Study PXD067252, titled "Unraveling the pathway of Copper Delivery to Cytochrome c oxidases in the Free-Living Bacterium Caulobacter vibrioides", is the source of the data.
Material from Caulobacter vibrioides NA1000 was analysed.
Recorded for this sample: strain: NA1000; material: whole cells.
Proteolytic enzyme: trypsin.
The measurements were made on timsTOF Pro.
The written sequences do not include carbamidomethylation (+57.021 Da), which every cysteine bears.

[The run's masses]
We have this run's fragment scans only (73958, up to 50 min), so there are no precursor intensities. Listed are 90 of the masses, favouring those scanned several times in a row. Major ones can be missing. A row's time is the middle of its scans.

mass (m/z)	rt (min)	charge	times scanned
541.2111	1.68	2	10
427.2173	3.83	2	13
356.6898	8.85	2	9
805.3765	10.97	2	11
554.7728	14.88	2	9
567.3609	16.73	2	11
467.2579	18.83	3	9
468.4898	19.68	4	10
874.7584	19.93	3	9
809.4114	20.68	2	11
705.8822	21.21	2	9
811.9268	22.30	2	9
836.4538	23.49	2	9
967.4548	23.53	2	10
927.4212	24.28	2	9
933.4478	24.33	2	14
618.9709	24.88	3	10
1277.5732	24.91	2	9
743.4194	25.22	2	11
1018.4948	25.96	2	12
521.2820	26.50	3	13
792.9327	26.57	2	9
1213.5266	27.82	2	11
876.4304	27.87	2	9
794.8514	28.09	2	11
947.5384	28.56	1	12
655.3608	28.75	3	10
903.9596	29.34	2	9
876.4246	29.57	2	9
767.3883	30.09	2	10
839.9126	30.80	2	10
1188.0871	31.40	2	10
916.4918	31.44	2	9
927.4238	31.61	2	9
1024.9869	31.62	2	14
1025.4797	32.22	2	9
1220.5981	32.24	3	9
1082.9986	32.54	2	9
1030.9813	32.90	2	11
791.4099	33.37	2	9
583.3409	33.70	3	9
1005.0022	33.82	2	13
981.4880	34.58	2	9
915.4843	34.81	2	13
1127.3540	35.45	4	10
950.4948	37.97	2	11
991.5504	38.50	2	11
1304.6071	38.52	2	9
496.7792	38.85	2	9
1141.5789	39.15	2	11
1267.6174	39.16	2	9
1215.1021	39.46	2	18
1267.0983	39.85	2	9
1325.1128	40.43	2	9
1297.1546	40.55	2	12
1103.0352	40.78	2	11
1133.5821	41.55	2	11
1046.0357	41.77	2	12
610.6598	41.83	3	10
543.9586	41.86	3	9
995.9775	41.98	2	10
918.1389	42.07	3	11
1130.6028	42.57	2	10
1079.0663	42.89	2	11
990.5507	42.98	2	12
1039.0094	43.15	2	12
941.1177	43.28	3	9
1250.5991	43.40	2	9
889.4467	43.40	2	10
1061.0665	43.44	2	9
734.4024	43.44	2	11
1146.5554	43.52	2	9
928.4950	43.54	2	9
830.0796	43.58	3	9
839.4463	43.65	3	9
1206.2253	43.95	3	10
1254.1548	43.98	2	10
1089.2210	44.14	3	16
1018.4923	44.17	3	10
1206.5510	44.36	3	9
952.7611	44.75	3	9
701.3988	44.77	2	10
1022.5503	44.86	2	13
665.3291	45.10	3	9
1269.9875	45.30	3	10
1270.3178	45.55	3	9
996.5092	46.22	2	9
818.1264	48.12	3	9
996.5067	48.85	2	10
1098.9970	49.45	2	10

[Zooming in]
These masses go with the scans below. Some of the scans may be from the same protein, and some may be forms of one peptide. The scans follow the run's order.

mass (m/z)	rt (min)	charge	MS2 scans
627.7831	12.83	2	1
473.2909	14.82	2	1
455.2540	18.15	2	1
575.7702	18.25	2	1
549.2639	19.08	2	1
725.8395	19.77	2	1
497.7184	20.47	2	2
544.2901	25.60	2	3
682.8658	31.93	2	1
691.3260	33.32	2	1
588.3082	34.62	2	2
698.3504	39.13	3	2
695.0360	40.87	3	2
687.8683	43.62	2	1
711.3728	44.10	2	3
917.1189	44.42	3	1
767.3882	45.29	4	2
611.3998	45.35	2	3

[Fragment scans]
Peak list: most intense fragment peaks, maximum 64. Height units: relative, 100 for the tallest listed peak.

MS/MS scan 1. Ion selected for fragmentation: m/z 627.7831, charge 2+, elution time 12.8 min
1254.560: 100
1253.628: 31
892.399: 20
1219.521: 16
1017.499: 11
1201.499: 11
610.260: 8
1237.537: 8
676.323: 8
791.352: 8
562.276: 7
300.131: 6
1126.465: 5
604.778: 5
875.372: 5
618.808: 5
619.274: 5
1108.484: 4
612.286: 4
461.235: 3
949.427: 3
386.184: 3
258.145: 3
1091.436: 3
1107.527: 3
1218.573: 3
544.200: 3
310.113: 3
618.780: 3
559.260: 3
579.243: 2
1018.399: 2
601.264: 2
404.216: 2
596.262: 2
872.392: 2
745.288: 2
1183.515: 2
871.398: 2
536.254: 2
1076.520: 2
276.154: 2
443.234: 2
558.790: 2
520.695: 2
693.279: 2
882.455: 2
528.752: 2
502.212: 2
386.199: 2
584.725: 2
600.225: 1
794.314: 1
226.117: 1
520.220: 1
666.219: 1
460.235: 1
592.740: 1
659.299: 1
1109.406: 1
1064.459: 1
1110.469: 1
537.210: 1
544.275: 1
Peak assignments: none
Best candidate: none found

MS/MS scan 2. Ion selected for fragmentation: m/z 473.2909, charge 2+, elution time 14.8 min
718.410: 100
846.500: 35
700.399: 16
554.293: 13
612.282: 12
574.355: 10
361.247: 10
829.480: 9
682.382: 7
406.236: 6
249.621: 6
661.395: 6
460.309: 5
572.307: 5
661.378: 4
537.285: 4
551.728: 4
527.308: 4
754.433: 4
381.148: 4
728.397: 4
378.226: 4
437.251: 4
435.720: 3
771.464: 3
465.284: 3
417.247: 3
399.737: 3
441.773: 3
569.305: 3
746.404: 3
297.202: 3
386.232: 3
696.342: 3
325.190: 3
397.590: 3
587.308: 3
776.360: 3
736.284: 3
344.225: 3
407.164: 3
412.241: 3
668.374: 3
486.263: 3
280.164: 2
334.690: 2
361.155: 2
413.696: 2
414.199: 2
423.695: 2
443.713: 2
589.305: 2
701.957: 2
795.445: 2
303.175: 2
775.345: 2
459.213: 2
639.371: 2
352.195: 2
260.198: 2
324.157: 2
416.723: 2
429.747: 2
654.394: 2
Peak assignments: y2 (260.198) | b8-H2O++ (334.690) | y3 (361.247) | y4 (460.309) | b6 (486.263) | y6 (574.355) | y7 (661.395) | b8-H2O (668.374) | y8-H2O (700.399) | y8 (718.410) | y9-NH3 (829.480) | y9 (846.500)
Best candidate: VKGSGGVTLK 0.99
Source protein: Alkylphosphonate utilization operon protein PhnA (CCNA_03100, A0A0H3CBE6)

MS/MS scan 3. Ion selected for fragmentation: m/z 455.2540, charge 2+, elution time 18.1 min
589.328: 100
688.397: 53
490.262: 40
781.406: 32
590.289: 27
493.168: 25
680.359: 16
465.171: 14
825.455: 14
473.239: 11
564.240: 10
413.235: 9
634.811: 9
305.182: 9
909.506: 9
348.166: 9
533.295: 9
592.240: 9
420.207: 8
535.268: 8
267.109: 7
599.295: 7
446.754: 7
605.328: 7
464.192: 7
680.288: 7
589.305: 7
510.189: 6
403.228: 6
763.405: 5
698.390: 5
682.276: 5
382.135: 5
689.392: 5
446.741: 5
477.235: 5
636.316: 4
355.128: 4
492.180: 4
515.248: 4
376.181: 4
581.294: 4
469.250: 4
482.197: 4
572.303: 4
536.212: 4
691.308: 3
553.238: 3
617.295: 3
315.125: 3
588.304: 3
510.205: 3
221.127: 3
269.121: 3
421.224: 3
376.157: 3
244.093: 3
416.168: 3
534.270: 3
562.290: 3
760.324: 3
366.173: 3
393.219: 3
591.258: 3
Peak assignments: y3 (305.182) | y4 (420.207) | precursor-NH3++ (446.741) | y5 (533.295) | b5-NH3 (588.304) | b5 (605.328) | y6 (680.359) | b7 (763.405) | y7 (781.406) | precursor (909.506)
Best candidate: KTFIDTGK 0.99
Source protein: Thiol:disulfide interchange protein dsbA (CCNA_00378, A0A0H3C4F0)

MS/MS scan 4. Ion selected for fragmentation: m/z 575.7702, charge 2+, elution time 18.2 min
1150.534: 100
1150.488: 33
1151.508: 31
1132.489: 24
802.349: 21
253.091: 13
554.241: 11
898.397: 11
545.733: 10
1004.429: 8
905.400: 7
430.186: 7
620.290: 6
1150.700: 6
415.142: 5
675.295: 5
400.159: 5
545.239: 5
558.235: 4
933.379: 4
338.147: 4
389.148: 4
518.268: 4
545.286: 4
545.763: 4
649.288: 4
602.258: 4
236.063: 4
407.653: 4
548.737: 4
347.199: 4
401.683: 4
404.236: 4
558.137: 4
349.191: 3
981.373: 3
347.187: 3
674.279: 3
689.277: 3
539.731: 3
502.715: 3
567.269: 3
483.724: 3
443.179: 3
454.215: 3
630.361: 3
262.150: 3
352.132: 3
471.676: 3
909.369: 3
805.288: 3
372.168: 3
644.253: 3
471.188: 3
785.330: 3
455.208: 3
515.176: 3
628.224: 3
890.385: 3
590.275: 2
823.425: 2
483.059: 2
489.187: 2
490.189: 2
Peak assignments: y3 (349.191) | b7++ (401.683) | b3-NH3 (415.142) | b9++ (502.715) | b4 (545.239) | precursor-NH3++ (567.269) | b5 (674.279) | b7-NH3 (785.330) | b7 (802.349) | b8 (933.379) | b9 (1004.429) | precursor (1150.534)
Best candidate: RCDLEAGMAK 0.90
Source protein: Acyl-CoA dehydrogenase (CCNA_03184, A0A0H3CAZ0)

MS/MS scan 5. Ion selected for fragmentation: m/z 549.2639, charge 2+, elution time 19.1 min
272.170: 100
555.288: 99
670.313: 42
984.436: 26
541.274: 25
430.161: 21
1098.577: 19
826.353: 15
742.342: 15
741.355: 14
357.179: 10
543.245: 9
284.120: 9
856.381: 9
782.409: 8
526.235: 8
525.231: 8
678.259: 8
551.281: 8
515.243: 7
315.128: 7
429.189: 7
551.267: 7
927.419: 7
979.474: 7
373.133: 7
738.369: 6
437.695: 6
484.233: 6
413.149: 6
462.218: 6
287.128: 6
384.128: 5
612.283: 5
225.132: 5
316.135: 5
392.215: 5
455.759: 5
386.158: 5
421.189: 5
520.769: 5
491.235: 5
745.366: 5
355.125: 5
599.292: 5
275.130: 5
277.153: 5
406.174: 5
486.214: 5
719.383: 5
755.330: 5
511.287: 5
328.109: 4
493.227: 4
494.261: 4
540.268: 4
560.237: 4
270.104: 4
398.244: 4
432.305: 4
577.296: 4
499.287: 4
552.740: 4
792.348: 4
Peak assignments: y2 (272.170) | int. GADA (315.128) | b4 (357.179) | int. ADAD (373.133) | a6 (515.243) | b6-H2O (525.231) | precursor-H2O++ (540.268) | b6 (543.245) | y5 (555.288) | y6 (670.313) | y7 (741.355) | b9 (826.353) | y8 (856.381) | y9 (927.419) | y10 (984.436)
Best candidate: IGADADPADPR 0.99
Source protein: Acetyl esterase (CCNA_00810, A0A0H3C6L6)

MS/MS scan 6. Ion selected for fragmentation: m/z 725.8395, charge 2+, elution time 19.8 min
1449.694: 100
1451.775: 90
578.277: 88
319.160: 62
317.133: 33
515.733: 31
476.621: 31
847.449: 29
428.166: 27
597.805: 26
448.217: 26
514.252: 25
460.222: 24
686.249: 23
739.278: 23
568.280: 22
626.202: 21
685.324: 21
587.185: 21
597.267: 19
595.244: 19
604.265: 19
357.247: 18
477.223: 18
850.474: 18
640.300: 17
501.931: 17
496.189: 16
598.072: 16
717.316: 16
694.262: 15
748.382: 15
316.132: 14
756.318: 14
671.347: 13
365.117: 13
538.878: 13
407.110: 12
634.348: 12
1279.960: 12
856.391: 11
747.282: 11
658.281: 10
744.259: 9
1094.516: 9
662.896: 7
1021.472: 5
Peak assignments: int. PAM[Oxidation] (316.132) | y3 (319.160) | y5 (477.223) | y6 (578.277) | precursor-NH3++ (717.316) | y8 (748.382) | b7-H2O (756.318) | y9 (847.449)
Best candidate: QPAM[Oxidation]CVAVTGTN[Deamidated]GK 0.25
Source protein: UDP-N-acetylmuramoyl-L-alanyl-D-glutamate--2,6-diaminopimelate ligase (murE, Q9A595), if the peptide is right

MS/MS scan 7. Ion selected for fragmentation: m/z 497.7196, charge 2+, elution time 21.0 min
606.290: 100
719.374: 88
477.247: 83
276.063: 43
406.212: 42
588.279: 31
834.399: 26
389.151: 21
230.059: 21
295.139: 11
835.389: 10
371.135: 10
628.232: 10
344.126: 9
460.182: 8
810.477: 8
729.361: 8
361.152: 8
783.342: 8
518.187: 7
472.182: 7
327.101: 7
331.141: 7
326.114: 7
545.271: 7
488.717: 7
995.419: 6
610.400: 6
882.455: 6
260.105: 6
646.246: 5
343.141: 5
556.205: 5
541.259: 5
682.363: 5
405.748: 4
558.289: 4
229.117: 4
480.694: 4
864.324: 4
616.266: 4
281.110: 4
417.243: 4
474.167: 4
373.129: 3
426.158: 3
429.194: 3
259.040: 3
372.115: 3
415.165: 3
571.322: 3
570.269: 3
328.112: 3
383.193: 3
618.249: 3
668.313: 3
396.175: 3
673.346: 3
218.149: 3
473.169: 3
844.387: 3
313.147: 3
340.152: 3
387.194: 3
Peak assignments: y2 (218.149) | int. DL (229.117) | int. AGM (260.105) | b2 (276.063) | y6-NH3++ (295.139) | int. AGMA (331.141) | a3 (361.152) | b3-H2O (371.135) | b3 (389.151) | y4 (406.212) | int. DLEA (429.194) | y5 (477.247) | precursor-H2O++ (488.717) | b4 (518.187) | y6-H2O (588.279) | y6 (606.290) | a6 (618.249) | b6-H2O (628.232) | b6 (646.246) | y7 (719.374) | y8 (834.399)
Best candidate: CDLEAGMAK 0.99
Source protein: Acyl-CoA dehydrogenase (CCNA_03184, A0A0H3CAZ0)

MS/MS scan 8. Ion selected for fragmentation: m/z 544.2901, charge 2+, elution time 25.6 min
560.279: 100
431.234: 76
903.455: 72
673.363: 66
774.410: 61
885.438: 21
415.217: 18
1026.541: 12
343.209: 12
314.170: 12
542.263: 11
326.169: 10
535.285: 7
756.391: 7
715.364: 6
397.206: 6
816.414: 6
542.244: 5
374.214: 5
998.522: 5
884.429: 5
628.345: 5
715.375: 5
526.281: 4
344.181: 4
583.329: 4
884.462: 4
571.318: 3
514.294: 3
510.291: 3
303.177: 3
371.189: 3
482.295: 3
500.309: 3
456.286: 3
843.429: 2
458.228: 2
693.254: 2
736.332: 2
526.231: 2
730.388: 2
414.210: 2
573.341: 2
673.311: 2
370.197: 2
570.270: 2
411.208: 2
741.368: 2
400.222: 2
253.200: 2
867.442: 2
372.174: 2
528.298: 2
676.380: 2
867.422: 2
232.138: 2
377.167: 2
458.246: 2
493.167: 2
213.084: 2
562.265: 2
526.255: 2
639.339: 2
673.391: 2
Peak assignments: y2 (232.138) | y3 (303.177) | b3 (314.170) | int. LET-H2O (326.169) | int. LET (344.181) | int. LEGA (371.189) | y4 (374.214) | b4-H2O (397.206) | y5-NH3 (414.210) | b4 (415.217) | y5 (431.234) | a5 (500.309) | b5-H2O (510.291) | b5 (528.298) | precursor-H2O++ (535.285) | y6-H2O (542.263) | y6 (560.279) | b6-H2O (639.339) | y7 (673.363) | y8-H2O (756.391) | y8 (774.410) | y9-H2O (885.438) | y9 (903.455) | y10-H2O (998.522)
Best candidate: ALETLEGAAGR 0.99
Source protein: UDP-N-acetylmuramoyl-L-alanyl-D-glutamate--2,6-diaminopimelate ligase (murE, Q9A595)

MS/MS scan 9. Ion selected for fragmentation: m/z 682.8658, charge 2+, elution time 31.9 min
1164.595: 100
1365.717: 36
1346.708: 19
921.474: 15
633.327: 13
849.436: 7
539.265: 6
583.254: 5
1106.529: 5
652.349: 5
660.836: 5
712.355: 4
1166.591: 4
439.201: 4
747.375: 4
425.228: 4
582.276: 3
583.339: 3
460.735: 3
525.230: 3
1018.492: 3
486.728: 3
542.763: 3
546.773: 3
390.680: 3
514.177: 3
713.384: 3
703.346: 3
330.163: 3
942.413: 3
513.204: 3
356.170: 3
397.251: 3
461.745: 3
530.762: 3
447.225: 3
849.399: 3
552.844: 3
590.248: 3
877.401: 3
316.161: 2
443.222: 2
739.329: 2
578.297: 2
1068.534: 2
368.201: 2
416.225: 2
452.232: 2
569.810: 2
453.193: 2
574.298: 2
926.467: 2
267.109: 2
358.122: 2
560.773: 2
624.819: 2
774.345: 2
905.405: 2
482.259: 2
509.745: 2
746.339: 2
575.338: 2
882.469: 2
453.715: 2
Peak assignments: int. FAH (356.170) | y3 (397.251) | y6-H2O++ (416.225) | y6++ (425.228) | y7-NH3++ (452.232) | y7++ (460.735) | y9-NH3++ (574.298) | y4 (583.339) | int. HEWH (590.248) | y10-NH3++ (624.819) | y10++ (633.327) | y6 (849.436) | y9 (1164.595)
Best candidate: VTPFAHEWHLK 0.90
Source protein: Acyl-CoA dehydrogenase (CCNA_03184, A0A0H3CAZ0)

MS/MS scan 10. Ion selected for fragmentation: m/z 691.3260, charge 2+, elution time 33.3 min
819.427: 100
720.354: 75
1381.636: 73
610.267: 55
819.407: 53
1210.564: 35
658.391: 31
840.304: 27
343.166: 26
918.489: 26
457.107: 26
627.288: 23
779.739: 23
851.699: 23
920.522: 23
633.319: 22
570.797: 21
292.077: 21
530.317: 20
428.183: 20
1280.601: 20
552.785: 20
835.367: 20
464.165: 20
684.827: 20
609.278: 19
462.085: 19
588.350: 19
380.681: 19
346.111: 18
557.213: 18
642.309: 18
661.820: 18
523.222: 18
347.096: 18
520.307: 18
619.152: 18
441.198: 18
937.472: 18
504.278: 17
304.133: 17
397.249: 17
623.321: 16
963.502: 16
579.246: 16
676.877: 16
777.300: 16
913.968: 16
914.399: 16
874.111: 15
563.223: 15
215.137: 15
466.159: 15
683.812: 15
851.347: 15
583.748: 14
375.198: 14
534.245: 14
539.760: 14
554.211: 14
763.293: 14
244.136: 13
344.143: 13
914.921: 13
Peak assignments: b3 (304.133) | b4 (464.165) | y4 (504.278) | y9++ (539.760) | y5 (633.319) | y6 (720.354) | y7 (819.427) | y8 (918.489) | y11 (1280.601)
Best candidate: TAMCVVSEELSR 0.99
Source protein: Acyl-CoA dehydrogenase (CCNA_03184, A0A0H3CAZ0)

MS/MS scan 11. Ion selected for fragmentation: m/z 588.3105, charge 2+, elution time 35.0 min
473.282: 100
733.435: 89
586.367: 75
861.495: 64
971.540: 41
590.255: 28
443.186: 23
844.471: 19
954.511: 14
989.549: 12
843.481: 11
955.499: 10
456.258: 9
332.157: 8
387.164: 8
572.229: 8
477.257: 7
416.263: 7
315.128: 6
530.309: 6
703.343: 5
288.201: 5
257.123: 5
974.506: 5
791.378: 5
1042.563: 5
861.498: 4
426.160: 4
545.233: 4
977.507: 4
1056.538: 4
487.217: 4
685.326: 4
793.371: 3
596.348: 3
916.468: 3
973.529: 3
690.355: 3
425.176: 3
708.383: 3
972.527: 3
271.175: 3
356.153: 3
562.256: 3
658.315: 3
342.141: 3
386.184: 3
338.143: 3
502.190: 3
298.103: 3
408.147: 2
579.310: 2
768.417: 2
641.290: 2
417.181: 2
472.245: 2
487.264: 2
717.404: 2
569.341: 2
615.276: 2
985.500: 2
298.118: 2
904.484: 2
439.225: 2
Peak assignments: int. QQ (257.123) | y2-NH3 (271.175) | y2 (288.201) | b3-NH3 (298.103) | b3 (315.128) | y3 (416.263) | b4-H2O (425.176) | b4-NH3 (426.160) | b4 (443.186) | y4-NH3 (456.258) | y4 (473.282) | y5-NH3 (569.341) | precursor-H2O++ (579.310) | y5 (586.367) | b5 (590.255) | b6-H2O (685.326) | b6 (703.343) | y6 (733.435) | y7-NH3 (844.471) | y7 (861.495) | y8-NH3 (972.527) | y8-NH3 isotope (973.529) | y8 (989.549)
Best candidate: DAQQFIGQLR 0.99
Source protein: Peptidase inhibitor, I78 family (CCNA_01765, A0A0H3CA92)

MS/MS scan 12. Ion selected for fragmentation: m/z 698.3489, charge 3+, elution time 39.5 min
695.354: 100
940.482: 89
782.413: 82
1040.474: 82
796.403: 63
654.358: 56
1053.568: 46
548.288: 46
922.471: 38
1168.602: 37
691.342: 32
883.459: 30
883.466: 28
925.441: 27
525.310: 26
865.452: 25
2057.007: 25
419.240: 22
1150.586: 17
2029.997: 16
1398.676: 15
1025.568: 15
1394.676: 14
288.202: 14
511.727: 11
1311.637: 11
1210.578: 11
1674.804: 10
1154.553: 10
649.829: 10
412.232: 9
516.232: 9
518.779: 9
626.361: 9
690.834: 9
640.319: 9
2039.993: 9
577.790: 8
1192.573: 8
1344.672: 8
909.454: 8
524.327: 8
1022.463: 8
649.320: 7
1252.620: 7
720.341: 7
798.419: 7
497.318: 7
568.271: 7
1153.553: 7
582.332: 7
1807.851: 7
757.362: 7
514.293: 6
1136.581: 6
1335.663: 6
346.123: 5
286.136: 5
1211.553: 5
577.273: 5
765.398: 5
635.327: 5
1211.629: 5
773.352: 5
Peak assignments: y2 (288.202) | int. DET (346.123) | b4 (412.232) | y3 (419.240) | a5 (497.318) | y8-H2O++ (511.727) | b10-NH3++ (518.779) | b5 (525.310) | y4 (548.288) | y9-H2O++ (568.271) | y9++ (577.273) | a6 (626.361) | b12-H2O++ (640.319) | b12++ (649.320) | b6 (654.358) | b13-H2O++ (690.834) | b13-NH3++ (691.342) | y5 (695.354) | y12++ (720.341) | b7-NH3 (765.398) | b7 (782.413) | y6 (796.403) | b8-H2O (865.452) | b8 (883.466) | b9-H2O (922.471) | y7 (925.441) | b9 (940.482) | y8-H2O (1022.463) | a10 (1025.568) | y8 (1040.474) | b10 (1053.568) | b11-H2O (1150.586) | y9 (1153.553) | b11 (1168.602) | y10-H2O (1192.573) | y10 (1210.578) | y11 (1311.637) | b13 (1398.676) | b15 (1674.804)
Best candidate: GRPTLEQTGLDETFEMIR 0.99
Source protein: Acyl-CoA dehydrogenase (CCNA_03184, A0A0H3CAZ0)

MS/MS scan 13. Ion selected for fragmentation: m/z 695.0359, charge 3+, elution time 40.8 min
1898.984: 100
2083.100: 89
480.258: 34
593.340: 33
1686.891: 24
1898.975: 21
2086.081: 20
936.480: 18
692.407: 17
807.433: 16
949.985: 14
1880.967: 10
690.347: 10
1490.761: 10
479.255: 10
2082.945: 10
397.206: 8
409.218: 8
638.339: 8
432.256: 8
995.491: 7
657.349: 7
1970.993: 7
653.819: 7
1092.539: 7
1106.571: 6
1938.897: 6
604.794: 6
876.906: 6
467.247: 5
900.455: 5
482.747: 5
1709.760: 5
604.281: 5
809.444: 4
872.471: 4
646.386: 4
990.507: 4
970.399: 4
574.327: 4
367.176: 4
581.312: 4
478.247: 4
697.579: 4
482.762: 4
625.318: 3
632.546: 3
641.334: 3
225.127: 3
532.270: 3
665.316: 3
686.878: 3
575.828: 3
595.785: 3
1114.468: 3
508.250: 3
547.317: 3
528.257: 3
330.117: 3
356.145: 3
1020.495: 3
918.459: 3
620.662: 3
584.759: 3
Peak assignments: b4 (397.206) | y3 (409.218) | y4 (480.258) | int. DHKF (528.257) | y5 (593.340) | y6 (692.407) | y7 (807.433) | y8-H2O (918.459) | y8 (936.480) | y17++ (949.985) | y10 (1106.571) | b14 (1490.761) | y15 (1686.891) | y17-H2O (1880.967) | y17 (1898.975) | precursor (2083.100)
Best candidate: LAPDHKFPAGLEDVLAAYR 0.99
Source protein: Acetyl esterase (CCNA_00810, A0A0H3C6L6)

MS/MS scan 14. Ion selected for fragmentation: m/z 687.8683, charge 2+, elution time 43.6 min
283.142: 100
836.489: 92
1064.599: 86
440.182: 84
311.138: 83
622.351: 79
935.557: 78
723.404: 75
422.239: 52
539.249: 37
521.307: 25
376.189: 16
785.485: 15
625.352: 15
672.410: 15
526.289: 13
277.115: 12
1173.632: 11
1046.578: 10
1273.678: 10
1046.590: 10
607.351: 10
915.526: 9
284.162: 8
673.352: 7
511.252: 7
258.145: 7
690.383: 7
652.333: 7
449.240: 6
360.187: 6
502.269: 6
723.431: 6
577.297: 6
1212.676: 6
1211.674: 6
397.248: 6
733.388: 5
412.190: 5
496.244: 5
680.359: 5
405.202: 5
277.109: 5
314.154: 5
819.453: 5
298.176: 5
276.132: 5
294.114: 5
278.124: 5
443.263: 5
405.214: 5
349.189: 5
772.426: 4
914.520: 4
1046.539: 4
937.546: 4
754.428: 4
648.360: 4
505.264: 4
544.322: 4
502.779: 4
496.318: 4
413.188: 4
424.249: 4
Peak assignments: y2-NH3 (258.145) | int. FQ (276.132) | a2 (283.142) | b2 (311.138) | int. FEV (376.189) | y3-NH3 (405.214) | a3 (412.190) | y3 (422.239) | b3 (440.182) | int. TTVF (449.240) | a4 (511.252) | y4 (521.307) | b4 (539.249) | y5 (622.351) | b5 (652.333) | y6 (723.404) | y7-NH3 (819.453) | y7 (836.489) | y8 (935.557) | y9-H2O (1046.590) | y9 (1064.599) | y10 (1211.674) | y10 isotope (1212.676)
Best candidate: YFEVLTTVFQK 0.99
Source protein: Thiol:disulfide interchange protein dsbA (CCNA_00378, A0A0H3C4F0)

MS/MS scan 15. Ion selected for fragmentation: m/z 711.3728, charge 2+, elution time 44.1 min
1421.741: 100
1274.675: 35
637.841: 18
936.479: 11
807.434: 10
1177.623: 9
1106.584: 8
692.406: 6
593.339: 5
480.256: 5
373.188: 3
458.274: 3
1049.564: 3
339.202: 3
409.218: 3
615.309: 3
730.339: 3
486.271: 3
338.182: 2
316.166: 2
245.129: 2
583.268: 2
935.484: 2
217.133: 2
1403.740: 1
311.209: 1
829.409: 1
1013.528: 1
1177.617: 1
Compared with scan 13, the neutral mass is about 661.35 Da lighter. Shared peaks include that scan's y3, y4, y5, y6, y7, y8 and y10. Moved by the same mass: scan 13's b14 to 829.409 (b8 here).
Peak assignments: a2 (217.133) | b2 (245.129) | b3 (316.166) | y2 (338.182) | int. PAGL (339.202) | b4 (373.188) | y3 (409.218) | a5 (458.274) | y4 (480.256) | b5 (486.271) | int. PAGLED (583.268) | y5 (593.339) | b6 (615.309) | y12++ (637.841) | y6 (692.406) | b7 (730.339) | y7 (807.434) | b8 (829.409) | y8 (936.479) | b10 (1013.528) | y9 (1049.564) | y10 (1106.584) | y11 (1177.623) | y12 (1274.675) | precursor (1421.741)
Best candidate: FPAGLEDVLAAYR 0.99
Source protein: Acetyl esterase (CCNA_00810, A0A0H3C6L6)

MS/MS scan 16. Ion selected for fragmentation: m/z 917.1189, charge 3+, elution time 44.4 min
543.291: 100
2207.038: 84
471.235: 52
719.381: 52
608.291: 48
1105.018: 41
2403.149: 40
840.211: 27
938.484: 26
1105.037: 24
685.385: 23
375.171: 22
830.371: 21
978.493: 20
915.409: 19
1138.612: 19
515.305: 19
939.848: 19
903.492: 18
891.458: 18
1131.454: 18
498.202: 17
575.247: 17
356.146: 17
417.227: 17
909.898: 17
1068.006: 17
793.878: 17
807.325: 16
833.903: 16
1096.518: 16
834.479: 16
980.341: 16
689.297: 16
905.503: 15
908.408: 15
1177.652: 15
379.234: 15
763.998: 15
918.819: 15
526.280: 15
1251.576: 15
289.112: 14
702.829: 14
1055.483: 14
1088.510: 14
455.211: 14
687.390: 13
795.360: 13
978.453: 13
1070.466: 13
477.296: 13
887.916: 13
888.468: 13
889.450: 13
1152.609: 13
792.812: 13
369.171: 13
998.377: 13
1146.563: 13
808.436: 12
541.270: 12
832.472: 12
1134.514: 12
Peak assignments: int. PPAI (379.234) | b6 (543.291) | y6 (719.381) | b9 (808.436) | y7 (832.472) | y8 (903.492) | y21++ (1055.483) | y22 (2207.038) | y24 (2403.149)
Best candidate: FGAAPVPPAIGGDSM[Oxidation]GGNFSAIIAQEMK 0.90
Source protein: Acetyl esterase (CCNA_00810, A0A0H3C6L6)

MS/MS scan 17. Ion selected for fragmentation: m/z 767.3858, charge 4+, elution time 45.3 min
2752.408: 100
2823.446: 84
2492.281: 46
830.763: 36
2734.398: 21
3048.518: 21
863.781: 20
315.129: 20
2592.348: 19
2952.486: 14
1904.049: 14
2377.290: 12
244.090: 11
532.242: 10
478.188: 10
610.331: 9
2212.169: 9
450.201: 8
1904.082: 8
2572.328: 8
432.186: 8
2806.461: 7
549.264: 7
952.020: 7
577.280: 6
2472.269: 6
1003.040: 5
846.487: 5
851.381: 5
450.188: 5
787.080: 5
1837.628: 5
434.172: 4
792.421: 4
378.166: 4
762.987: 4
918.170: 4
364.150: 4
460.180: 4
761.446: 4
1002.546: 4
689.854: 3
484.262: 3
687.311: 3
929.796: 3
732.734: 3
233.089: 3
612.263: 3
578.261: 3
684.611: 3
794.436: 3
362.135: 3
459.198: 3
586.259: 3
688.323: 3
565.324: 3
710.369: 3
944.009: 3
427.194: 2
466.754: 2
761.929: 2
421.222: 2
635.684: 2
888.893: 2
Peak assignments: b3 (244.090) | b4 (315.129) | int. EAY (364.150) | int. YVD (378.166) | a5 (450.201) | b5-H2O (460.180) | b5 (478.188) | y6 (610.331) | y22+++ (792.421) | y23+++ (830.763) | y24+++ (863.781) | y18++ (952.020) | y19++ (1002.546) | y19++ isotope (1003.040) | y21 (2212.169) | y23-H2O (2472.269) | y24-NH3 (2572.328) | y25-H2O (2734.398) | y25 (2752.408) | y26 (2823.446) | y27 (2952.486)
Best candidate: GGEAYVDYAHTPDGLQTVLEALRPHTAGK 0.90
Source protein: UDP-N-acetylmuramoyl-L-alanyl-D-glutamate--2,6-diaminopimelate ligase (murE, Q9A595)

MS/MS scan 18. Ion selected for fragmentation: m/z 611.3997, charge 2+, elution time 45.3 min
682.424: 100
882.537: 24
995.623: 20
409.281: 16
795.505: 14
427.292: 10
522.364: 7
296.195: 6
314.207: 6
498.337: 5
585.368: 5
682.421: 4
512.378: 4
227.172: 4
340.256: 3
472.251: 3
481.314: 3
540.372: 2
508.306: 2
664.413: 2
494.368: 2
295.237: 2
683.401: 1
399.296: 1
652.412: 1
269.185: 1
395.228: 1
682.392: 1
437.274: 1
Peak assignments: b2 (227.172) | int. ILS-H2O (296.195) | int. ILS (314.207) | b3 (340.256) | int. LPSP (395.228) | a4 (399.296) | b4-H2O (409.281) | b4 (427.292) | y4-NH3 (481.314) | y4 (498.337) | a5 (512.378) | b5-H2O (522.364) | b5 (540.372) | y5 (585.368) | y6-H2O (664.413) | y6 (682.424) | y7 (795.505) | y8 (882.537) | y9 (995.623)
Best candidate: LILSLPSPILR 0.99
Source protein: Acetyl esterase (CCNA_00810, A0A0H3C6L6)

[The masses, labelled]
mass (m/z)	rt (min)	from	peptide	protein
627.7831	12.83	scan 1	no label	-
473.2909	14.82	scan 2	VKGSGGVTLK	Alkylphosphonate utilization operon protein PhnA (A0A0H3CBE6)
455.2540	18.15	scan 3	KTFIDTGK	Thiol:disulfide interchange protein dsbA (A0A0H3C4F0)
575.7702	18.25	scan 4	RCDLEAGMAK	Acyl-CoA dehydrogenase (A0A0H3CAZ0)
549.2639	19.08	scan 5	IGADADPADPR	Acetyl esterase (A0A0H3C6L6)
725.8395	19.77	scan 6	QPAM[Oxidation]CVAVTGTN[Deamidated]GK (only a guess)	murE, if the peptide is right
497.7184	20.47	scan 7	CDLEAGMAK	Acyl-CoA dehydrogenase (A0A0H3CAZ0)
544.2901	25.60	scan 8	ALETLEGAAGR	murE
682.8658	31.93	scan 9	VTPFAHEWHLK	Acyl-CoA dehydrogenase (A0A0H3CAZ0)
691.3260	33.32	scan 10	TAMCVVSEELSR	Acyl-CoA dehydrogenase (A0A0H3CAZ0)
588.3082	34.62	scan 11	DAQQFIGQLR	Peptidase inhibitor, I78 family (A0A0H3CA92)
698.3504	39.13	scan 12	GRPTLEQTGLDETFEMIR	Acyl-CoA dehydrogenase (A0A0H3CAZ0)
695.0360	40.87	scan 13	LAPDHKFPAGLEDVLAAYR	Acetyl esterase (A0A0H3C6L6)
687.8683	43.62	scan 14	YFEVLTTVFQK	Thiol:disulfide interchange protein dsbA (A0A0H3C4F0)
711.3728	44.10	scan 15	FPAGLEDVLAAYR	Acetyl esterase (A0A0H3C6L6)
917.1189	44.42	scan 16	FGAAPVPPAIGGDSM[Oxidation]GGNFSAIIAQEMK	Acetyl esterase (A0A0H3C6L6)
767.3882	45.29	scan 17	GGEAYVDYAHTPDGLQTVLEALRPHTAGK	murE
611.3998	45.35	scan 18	LILSLPSPILR	Acetyl esterase (A0A0H3C6L6)

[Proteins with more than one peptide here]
- Scans 3 and 14: 2 peptides of Thiol:disulfide interchange protein dsbA (CCNA_00378, A0A0H3C4F0). These scans cover residues 69-76 and 106-116 of its 202 residues.
- Scans 4, 7, 9, 10 and 12: 5 peptides of Acyl-CoA dehydrogenase (CCNA_03184, A0A0H3CAZ0). These scans cover residues 168-185, 196-206, 240-251 and 493-502 of its 564 residues.
- Scans 5, 13, 15, 16 and 18: 5 peptides of Acetyl esterase (CCNA_00810, A0A0H3C6L6). These scans cover residues 45-55, 183-201, 210-237 and 285-295 of its 380 residues.
- Scans 8 and 17: 2 peptides of UDP-N-acetylmuramoyl-L-alanyl-D-glutamate--2,6-diaminopimelate ligase (murE, Q9A595). These scans cover residues 324-334 and 344-372 of its 486 residues. Scan 6 may belong here too.